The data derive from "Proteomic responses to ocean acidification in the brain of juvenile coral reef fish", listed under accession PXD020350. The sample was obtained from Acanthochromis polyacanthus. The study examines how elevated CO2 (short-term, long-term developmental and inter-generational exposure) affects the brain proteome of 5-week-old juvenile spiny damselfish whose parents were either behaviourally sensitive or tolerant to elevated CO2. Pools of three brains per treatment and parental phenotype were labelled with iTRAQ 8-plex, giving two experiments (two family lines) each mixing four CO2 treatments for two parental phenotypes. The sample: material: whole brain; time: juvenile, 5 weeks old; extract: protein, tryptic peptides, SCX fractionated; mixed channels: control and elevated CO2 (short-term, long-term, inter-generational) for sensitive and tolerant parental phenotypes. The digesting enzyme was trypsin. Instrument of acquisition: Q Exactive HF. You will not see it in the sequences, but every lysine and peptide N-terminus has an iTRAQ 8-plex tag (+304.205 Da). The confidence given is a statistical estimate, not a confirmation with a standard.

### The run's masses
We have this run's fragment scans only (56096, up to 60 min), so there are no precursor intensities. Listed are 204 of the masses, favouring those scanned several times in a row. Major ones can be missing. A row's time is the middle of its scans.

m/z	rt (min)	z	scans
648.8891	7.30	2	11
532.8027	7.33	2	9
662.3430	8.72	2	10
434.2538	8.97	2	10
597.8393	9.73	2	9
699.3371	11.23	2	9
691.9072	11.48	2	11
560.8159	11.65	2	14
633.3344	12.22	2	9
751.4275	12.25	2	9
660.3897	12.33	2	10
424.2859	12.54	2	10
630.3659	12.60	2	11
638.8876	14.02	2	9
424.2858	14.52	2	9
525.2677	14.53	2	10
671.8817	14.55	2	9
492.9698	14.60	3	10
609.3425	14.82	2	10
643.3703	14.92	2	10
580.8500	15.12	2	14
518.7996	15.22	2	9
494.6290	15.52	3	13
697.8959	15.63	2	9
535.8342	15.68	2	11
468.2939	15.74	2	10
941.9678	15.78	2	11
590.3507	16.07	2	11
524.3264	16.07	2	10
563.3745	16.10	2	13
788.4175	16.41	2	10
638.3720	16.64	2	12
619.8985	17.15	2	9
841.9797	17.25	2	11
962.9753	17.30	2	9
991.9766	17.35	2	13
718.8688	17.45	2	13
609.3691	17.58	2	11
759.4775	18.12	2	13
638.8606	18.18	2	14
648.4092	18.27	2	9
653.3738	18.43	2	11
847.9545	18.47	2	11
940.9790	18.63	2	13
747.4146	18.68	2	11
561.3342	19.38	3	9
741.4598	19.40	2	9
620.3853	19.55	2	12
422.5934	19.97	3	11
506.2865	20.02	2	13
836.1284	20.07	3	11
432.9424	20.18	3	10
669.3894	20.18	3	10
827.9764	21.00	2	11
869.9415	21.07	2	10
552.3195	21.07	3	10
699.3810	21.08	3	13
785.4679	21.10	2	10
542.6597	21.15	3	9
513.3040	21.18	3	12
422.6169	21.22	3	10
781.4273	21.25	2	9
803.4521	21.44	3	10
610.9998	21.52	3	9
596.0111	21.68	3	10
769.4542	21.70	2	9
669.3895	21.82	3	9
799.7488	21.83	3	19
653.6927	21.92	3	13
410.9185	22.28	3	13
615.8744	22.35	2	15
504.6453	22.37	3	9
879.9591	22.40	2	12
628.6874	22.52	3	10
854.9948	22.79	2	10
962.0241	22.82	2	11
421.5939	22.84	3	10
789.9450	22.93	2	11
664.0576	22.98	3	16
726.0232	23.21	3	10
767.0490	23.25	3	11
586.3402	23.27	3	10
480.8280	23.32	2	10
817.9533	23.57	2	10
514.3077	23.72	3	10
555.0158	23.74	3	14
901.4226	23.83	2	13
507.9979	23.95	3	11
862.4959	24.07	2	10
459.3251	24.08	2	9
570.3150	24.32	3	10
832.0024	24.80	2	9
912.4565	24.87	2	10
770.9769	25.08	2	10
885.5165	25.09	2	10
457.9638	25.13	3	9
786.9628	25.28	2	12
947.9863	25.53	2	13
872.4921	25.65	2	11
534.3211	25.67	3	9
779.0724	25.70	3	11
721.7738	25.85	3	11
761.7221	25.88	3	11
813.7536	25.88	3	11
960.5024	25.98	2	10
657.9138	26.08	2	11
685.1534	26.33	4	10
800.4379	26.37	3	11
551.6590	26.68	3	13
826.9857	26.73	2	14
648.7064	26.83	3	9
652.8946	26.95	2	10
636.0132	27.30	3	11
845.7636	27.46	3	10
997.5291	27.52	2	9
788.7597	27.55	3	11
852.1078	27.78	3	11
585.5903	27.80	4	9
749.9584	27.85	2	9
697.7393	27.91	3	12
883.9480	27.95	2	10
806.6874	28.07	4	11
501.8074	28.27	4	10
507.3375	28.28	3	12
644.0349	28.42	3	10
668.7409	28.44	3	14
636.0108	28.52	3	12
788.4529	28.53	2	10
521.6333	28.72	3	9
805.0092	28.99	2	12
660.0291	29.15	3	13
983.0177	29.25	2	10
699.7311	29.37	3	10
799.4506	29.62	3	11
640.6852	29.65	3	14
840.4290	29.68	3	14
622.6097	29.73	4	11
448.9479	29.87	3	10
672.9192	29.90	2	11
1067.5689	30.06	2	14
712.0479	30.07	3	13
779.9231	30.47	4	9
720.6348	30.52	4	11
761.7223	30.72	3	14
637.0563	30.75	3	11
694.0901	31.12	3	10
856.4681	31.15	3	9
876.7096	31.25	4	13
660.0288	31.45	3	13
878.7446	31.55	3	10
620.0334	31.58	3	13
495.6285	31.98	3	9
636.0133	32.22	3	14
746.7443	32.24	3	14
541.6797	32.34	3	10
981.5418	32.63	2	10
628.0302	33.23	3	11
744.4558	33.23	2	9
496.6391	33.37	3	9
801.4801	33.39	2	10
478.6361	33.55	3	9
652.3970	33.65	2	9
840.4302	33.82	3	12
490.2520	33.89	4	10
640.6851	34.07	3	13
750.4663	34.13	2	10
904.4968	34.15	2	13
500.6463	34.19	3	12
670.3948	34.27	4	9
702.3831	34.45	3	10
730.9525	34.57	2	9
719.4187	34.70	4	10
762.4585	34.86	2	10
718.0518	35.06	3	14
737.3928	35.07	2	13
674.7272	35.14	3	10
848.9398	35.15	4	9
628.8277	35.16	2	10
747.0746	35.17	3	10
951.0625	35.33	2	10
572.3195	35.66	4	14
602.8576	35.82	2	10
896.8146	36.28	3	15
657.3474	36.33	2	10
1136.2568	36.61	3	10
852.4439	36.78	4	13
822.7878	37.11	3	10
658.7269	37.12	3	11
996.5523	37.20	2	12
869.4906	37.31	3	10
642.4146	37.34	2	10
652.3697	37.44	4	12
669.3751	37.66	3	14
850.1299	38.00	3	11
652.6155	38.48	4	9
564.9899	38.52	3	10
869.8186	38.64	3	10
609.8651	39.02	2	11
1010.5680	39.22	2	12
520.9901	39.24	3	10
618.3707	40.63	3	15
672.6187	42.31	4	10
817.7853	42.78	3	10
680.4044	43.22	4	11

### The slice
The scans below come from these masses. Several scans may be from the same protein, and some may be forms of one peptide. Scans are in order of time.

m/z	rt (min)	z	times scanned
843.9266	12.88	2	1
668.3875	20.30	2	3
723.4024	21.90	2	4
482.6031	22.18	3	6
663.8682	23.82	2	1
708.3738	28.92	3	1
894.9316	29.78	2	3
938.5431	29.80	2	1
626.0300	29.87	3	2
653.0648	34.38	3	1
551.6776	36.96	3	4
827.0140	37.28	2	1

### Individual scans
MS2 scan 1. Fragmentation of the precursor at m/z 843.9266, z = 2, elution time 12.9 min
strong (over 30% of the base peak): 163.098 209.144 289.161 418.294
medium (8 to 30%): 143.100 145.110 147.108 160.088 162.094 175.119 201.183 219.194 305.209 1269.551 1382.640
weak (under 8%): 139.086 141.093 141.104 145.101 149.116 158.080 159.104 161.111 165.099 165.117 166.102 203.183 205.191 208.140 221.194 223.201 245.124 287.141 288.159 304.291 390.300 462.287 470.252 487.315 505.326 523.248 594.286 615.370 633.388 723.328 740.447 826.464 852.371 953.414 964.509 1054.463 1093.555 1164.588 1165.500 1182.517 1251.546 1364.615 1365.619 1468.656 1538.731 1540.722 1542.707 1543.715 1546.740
First choice: LSQTTEEASSSSR [0.99]
Fragment matches: {"175.119": "y1", "245.124": "y2-NH3", "305.209": "whole tag", "390.300": "a1", "418.294": "b1", "487.315": "b2-H2O", "505.326": "b2", "523.248": "y5", "594.286": "y6", "615.370": "b3-H2O", "633.388": "b3", "723.328": "y7", "852.371": "y8", "953.414": "y9", "964.509": "b6", "1054.463": "y10", "1093.555": "b7", "1164.588": "b8", "1165.500": "y11-NH3", "1182.517": "y11", "1251.546": "y12-H2O", "1269.551": "y12"}

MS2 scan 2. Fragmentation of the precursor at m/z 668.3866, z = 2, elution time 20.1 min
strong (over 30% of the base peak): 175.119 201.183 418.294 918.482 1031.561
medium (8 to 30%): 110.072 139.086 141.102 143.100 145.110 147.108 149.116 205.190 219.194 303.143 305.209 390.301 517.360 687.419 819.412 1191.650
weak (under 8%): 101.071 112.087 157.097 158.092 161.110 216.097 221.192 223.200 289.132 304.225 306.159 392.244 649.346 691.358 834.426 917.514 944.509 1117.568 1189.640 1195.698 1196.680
First choice: IVQSNAIMR [0.98]
Fragment matches: {"101.071": "imm Q", "112.087": "imm R-NH3", "158.092": "y1-NH3", "175.119": "y1", "289.132": "y2-NH3", "305.209": "whole tag", "306.159": "y2", "390.301": "a1", "418.294": "b1", "517.360": "b2", "691.358": "y6", "819.412": "y7", "918.482": "y8"}

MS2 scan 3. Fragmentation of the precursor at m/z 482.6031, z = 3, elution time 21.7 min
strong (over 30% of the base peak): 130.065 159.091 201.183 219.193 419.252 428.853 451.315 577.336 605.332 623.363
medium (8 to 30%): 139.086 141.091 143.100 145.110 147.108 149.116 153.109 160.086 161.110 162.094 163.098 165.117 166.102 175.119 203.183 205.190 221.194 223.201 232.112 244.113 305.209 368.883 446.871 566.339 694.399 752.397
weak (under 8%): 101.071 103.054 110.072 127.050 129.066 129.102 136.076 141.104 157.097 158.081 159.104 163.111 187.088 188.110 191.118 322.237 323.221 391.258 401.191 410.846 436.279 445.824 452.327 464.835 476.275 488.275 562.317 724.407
First choice: NWFAGDK [0.99]
Fragment matches: {"159.091": "imm W", "305.209": "whole tag", "391.258": "a1", "419.252": "b1", "451.315": "y1", "566.339": "y2", "577.336": "a2", "605.332": "b2", "623.363": "y3", "694.399": "y4", "724.407": "a3", "752.397": "b3"}

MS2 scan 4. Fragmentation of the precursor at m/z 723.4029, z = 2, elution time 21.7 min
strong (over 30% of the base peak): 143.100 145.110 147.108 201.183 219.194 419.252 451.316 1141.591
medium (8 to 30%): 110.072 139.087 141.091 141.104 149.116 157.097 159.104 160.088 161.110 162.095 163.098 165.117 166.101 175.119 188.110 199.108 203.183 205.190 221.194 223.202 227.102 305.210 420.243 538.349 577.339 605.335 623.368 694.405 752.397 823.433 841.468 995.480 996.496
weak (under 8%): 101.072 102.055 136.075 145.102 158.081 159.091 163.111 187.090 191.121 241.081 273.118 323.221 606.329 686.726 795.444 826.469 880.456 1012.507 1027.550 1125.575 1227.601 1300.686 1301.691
The same neutral mass as scan 3, at another charge and at about the same time. The peaks in common include that scan's b1, b2, b3, y1, y3 and y4.
First choice: NWFAGDK [0.99]
Fragment matches: {"159.091": "imm W", "305.210": "whole tag", "419.252": "b1", "451.316": "y1", "577.339": "a2", "605.335": "b2", "606.329": "y3-NH3", "623.368": "y3", "694.405": "y4", "752.397": "b3", "795.444": "a4", "823.433": "b4", "841.468": "y5", "880.456": "b5", "995.480": "b6", "1027.550": "y6"}

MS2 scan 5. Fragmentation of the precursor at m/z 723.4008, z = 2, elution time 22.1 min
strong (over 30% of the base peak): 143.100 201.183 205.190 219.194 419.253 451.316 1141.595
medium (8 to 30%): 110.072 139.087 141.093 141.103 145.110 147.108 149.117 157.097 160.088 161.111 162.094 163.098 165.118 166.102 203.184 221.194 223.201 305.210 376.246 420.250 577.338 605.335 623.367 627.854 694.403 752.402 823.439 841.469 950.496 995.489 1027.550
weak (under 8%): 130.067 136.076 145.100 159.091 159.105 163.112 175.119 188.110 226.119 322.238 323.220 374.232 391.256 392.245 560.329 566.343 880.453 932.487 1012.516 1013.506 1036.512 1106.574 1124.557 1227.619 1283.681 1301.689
The same neutral mass as scan 3, at another charge and at about the same time. The peaks in common include scan 3's b1, b2, b3, y1, y2, y3 and y4.
First choice: NWFAGDK [0.99]
Fragment matches: {"159.091": "imm W", "305.210": "whole tag", "391.256": "a1", "419.253": "b1", "451.316": "y1", "566.343": "y2", "577.338": "a2", "605.335": "b2", "623.367": "y3", "694.403": "y4", "752.402": "b3", "823.439": "b4", "841.469": "y5", "880.453": "b5", "995.489": "b6", "1027.550": "y6"}

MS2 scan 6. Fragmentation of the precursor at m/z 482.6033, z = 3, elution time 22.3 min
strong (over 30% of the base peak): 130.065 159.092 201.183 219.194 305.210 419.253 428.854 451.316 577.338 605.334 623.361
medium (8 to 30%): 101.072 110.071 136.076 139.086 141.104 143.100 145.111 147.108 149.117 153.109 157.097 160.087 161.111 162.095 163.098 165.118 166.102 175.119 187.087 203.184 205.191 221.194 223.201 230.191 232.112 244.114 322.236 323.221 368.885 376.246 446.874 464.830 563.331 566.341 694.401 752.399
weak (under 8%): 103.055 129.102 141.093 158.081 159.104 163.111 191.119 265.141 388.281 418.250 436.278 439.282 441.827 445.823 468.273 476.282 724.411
Same precursor as scan 3. Shared peaks include scan 3's b1, b2, b3, y1, y2, y3 and y4.
First choice: NWFAGDK [0.99]
Fragment matches: {"159.092": "imm W", "305.210": "whole tag", "419.253": "b1", "451.316": "y1", "566.341": "y2", "577.338": "a2", "605.334": "b2", "623.361": "y3", "694.401": "y4", "724.411": "a3", "752.399": "b3"}

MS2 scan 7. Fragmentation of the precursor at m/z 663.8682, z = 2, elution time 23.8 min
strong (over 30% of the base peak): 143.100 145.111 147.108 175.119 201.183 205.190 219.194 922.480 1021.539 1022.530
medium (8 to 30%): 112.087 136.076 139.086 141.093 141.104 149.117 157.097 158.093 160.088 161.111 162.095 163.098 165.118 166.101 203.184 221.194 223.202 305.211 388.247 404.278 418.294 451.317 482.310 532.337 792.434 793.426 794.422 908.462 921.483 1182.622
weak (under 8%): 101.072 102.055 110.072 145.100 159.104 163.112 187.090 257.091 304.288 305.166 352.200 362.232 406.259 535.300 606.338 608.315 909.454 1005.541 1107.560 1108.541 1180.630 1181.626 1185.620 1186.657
First choice: TEALSQAFR [0.90]
Fragment matches: {"101.072": "imm Q", "102.055": "imm E", "112.087": "imm R-NH3", "158.093": "y1-NH3", "175.119": "y1", "305.211": "whole tag", "352.200": "y6-H2O(2+)", "406.259": "b1", "535.300": "b2", "606.338": "b3", "608.315": "y5", "792.434": "y7", "921.483": "y8", "1005.541": "b7"}

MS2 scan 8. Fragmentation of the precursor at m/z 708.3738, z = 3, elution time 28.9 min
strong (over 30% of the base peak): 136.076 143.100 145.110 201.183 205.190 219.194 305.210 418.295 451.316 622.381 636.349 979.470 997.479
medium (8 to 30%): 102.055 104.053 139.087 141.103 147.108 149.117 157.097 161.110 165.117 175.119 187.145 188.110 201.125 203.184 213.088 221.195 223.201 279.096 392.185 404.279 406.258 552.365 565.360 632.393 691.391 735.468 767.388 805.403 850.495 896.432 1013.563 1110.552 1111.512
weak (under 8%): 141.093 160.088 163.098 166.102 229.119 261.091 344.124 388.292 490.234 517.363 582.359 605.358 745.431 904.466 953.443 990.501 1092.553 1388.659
First choice: TTEMETIYDLGNK [0.99]
Fragment matches: {"102.055": "imm E", "104.053": "imm M", "136.076": "imm Y", "305.210": "whole tag", "406.258": "b1", "451.316": "y1", "565.360": "y2", "605.358": "y3-NH3", "622.381": "y3", "636.349": "b3", "735.468": "y4", "767.388": "b4", "850.495": "y5", "896.432": "b5", "979.470": "b6-H2O", "997.479": "b6", "1013.563": "y6", "1092.553": "b7-H2O", "1110.552": "b7", "1388.659": "b9"}

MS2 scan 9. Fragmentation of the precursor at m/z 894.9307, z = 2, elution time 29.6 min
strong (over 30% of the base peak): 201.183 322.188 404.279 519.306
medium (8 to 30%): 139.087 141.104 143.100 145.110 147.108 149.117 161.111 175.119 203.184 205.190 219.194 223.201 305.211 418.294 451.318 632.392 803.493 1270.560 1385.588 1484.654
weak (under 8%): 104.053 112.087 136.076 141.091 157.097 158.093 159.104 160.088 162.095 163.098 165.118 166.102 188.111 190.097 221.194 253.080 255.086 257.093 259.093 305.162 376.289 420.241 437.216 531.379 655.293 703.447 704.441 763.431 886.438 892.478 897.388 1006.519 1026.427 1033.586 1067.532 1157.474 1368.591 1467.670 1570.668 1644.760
First choice: VDLMENQSMDFR [0.99]
Fragment matches: {"104.053": "imm M", "112.087": "imm R-NH3", "158.093": "y1-NH3", "175.119": "y1", "305.162": "y2-NH3", "305.211": "whole tag", "322.188": "y2", "376.289": "a1", "404.279": "b1", "437.216": "y3", "519.306": "b2", "632.392": "b3", "655.293": "y5", "763.431": "b4", "892.478": "b5", "897.388": "y7", "1006.519": "b6", "1026.427": "y8", "1157.474": "y9", "1270.560": "y10", "1385.588": "y11", "1467.670": "b10"}

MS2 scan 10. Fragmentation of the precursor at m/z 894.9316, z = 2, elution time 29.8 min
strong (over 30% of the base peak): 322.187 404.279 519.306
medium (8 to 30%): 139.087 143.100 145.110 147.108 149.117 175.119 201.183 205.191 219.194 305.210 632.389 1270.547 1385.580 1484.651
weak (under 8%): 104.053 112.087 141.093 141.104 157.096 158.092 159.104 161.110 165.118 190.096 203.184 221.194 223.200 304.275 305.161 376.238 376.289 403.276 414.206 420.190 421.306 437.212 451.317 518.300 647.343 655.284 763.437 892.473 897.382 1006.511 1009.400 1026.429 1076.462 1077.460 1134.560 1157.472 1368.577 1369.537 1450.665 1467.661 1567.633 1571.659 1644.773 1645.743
The same precursor as scan 9 and at about the same time. Recurring here: that scan's y2, y3, y5, y7, y8, y9, y10 and y11.
First choice: VDLMENQSMDFR [0.99]
Fragment matches: {"104.053": "imm M", "112.087": "imm R-NH3", "158.092": "y1-NH3", "175.119": "y1", "305.161": "y2-NH3", "305.210": "whole tag", "322.187": "y2", "376.289": "a1", "404.279": "b1", "420.190": "y3-NH3", "437.212": "y3", "519.306": "b2", "632.389": "b3", "655.284": "y5", "763.437": "b4", "892.473": "b5", "897.382": "y7", "1006.511": "b6", "1009.400": "y8-NH3", "1026.429": "y8", "1134.560": "b7", "1157.472": "y9", "1270.547": "y10", "1385.580": "y11", "1450.665": "b10-NH3", "1467.661": "b10"}

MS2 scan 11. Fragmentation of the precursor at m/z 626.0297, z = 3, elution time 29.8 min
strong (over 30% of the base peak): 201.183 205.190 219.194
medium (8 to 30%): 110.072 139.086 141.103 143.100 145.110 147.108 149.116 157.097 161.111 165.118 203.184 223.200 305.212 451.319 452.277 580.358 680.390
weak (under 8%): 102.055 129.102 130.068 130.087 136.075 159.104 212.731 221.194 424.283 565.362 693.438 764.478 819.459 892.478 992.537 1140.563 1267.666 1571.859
First choice: FLDRFEALEK [0.99]
Fragment matches: {"102.055": "imm E", "305.212": "whole tag", "424.283": "a1", "451.319": "y1", "452.277": "b1", "565.362": "b2", "580.358": "y2", "680.390": "b3", "693.438": "y3", "764.478": "y4", "819.459": "b4-NH3"}

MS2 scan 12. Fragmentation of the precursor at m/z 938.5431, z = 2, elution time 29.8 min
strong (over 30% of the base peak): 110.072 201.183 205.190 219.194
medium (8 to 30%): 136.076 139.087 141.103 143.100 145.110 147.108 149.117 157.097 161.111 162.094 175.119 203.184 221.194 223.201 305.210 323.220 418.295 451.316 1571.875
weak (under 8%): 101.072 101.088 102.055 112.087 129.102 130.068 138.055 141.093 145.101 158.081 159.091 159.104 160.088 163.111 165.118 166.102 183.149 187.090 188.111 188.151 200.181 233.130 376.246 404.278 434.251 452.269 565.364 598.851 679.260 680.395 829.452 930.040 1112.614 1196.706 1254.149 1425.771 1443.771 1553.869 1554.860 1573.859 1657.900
Same neutral mass as scan 11, in a different charge state and at about the same time. Recurring here: that scan's b2, b3 and y1.
First choice: FLDRFEALEK [0.90]
Fragment matches: {"102.055": "imm E", "112.087": "imm R-NH3", "451.316": "y1", "565.364": "b2", "598.851": "y7(2+)", "680.395": "b3", "930.040": "prec-NH3(2+)", "1112.614": "b6", "1196.706": "y7", "1425.771": "b9"}

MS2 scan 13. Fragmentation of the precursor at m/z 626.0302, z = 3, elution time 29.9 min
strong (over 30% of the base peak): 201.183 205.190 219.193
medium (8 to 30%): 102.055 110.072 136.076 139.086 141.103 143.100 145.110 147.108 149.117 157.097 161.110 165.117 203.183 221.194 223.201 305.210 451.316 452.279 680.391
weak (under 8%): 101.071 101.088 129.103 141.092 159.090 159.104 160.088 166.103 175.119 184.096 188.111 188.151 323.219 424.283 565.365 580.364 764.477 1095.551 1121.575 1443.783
The same precursor as scan 11 and at about the same time. Shared peaks include scan 11's b1, b2, b3, y1, y2 and y4.
First choice: FLDRFEALEK [0.90]
Fragment matches: {"102.055": "imm E", "305.210": "whole tag", "424.283": "a1", "451.316": "y1", "452.279": "b1", "565.365": "b2", "580.364": "y2", "680.391": "b3", "764.477": "y4"}

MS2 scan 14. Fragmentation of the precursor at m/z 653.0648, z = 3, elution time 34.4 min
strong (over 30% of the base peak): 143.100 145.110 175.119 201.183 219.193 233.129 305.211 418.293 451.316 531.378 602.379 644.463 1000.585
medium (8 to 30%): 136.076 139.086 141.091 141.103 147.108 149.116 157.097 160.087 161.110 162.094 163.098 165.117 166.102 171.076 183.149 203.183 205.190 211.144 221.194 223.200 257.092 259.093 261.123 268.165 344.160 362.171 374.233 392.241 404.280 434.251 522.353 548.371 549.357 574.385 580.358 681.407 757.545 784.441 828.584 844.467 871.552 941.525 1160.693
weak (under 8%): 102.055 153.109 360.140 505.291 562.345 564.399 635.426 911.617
First choice: LLIIATSPYTEK [0.99]
Fragment matches: {"102.055": "imm E", "136.076": "imm Y", "305.211": "whole tag", "344.160": "internal PYT-H2O", "362.171": "internal PYT", "418.293": "b1", "451.316": "y1", "531.378": "b2", "562.345": "y2-H2O", "580.358": "y2", "644.463": "b3", "681.407": "y3", "757.545": "b4", "828.584": "b5", "844.467": "y4", "911.617": "b6-H2O", "941.525": "y5"}

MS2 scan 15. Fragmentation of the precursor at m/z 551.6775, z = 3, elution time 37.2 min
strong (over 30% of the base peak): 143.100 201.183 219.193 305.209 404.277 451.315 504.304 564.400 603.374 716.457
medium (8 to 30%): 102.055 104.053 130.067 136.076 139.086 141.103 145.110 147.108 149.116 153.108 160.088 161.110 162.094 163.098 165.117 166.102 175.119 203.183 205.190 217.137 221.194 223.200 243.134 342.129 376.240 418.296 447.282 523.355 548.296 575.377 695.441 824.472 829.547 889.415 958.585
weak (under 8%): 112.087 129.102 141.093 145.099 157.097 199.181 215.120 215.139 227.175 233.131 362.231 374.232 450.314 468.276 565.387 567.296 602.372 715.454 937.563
First choice: AAGVILEMIK [0.99]
Fragment matches: {"102.055": "imm E", "104.053": "imm M", "305.209": "whole tag", "447.282": "b2", "451.315": "y1", "504.304": "b3", "564.400": "y2", "575.377": "a4", "603.374": "b4", "695.441": "y3", "716.457": "b5", "824.472": "y4", "829.547": "b6", "937.563": "y5", "958.585": "b7"}

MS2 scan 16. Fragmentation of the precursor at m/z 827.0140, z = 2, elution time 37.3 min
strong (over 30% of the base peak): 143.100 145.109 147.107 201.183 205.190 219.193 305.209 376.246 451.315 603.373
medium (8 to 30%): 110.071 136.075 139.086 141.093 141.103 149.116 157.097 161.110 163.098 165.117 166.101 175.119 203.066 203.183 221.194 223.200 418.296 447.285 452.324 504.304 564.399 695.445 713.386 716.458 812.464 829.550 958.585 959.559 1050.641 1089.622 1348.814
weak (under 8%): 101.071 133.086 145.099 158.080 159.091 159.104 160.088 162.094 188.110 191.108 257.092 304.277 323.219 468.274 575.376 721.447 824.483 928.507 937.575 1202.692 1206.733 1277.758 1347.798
Same neutral mass as scan 15, at another charge and at about the same time. Shared peaks include scan 15's b5, b6, b7, y1, y2, y3, y4 and y5.
First choice: AAGVILEMIK [0.99]
Fragment matches: {"305.209": "whole tag", "376.246": "b1", "447.285": "b2", "451.315": "y1", "504.304": "b3", "564.399": "y2", "575.376": "a4", "603.373": "b4", "695.445": "y3", "716.458": "b5", "824.483": "y4", "829.550": "b6", "937.575": "y5", "958.585": "b7", "1050.641": "y6", "1089.622": "b8", "1202.692": "b9", "1206.733": "y8", "1277.758": "y9"}

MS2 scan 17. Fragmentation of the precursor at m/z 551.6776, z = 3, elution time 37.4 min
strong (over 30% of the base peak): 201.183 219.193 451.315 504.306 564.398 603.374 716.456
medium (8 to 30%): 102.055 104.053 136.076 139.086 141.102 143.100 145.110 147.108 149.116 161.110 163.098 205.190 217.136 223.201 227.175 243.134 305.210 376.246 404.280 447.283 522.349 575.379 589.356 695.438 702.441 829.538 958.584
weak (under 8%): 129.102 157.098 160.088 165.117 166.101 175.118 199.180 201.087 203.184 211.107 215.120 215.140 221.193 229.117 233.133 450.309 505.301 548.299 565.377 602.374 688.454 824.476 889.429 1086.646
Same precursor as scan 15 and at about the same time. Shared peaks include scan 15's b4, b5, b6, b7, y1, y2, y3 and y4.
First choice: AAGVILEMIK [0.99]
Fragment matches: {"102.055": "imm E", "104.053": "imm M", "129.102": "internal GV-CO", "157.098": "internal GV", "199.180": "internal IL-CO", "227.175": "internal IL", "243.134": "internal LE", "305.210": "whole tag", "376.246": "b1", "447.283": "b2", "451.315": "y1", "504.306": "b3", "564.398": "y2", "575.379": "a4", "603.374": "b4", "695.438": "y3", "716.456": "b5", "824.476": "y4", "829.538": "b6", "958.584": "b7"}

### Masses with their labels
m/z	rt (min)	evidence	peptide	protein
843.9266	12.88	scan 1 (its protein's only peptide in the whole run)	LSQTTEEASSSSR	Selenoprotein S (A0A3Q1EK47) (rests on one peptide)
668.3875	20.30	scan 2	IVQSNAIMR	glutathione transferase (A0A3Q1EE70)
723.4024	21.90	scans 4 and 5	NWFAGDK	glutathione transferase (A0A3Q1EE70)
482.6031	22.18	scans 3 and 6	NWFAGDK	glutathione transferase (A0A3Q1EE70)
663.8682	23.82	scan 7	TEALSQAFR	RuvB-like helicase (A0A3Q1EJQ5)
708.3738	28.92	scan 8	TTEMETIYDLGNK	RuvB-like helicase (A0A3Q1EJQ5)
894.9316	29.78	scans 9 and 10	VDLMENQSMDFR	glutathione transferase (A0A3Q1EE70)
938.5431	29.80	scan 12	FLDRFEALEK	glutathione transferase (A0A3Q1EE70)
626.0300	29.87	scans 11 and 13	FLDRFEALEK	glutathione transferase (A0A3Q1EE70)
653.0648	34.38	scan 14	LLIIATSPYTEK	RuvB-like helicase (A0A3Q1EJQ5)
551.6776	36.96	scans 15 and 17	AAGVILEMIK	RuvB-like helicase (A0A3Q1EJQ5)
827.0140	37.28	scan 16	AAGVILEMIK	RuvB-like helicase (A0A3Q1EJQ5)

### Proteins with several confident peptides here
- Scans 2, 3, 4, 5, 6, 9, 10, 11, 12 and 13: 4 peptides of glutathione transferase (A0A3Q1EE70). These scans cover residues 197-205, 224-235, 272-278 and 310-319 of its 347 residues.
- Scans 7, 8, 14, 15, 16 and 17: 4 peptides of RuvB-like helicase (A0A3Q1EJQ5). These scans cover residues 62-71, 123-131, 172-184 and 361-372 of its 470 residues.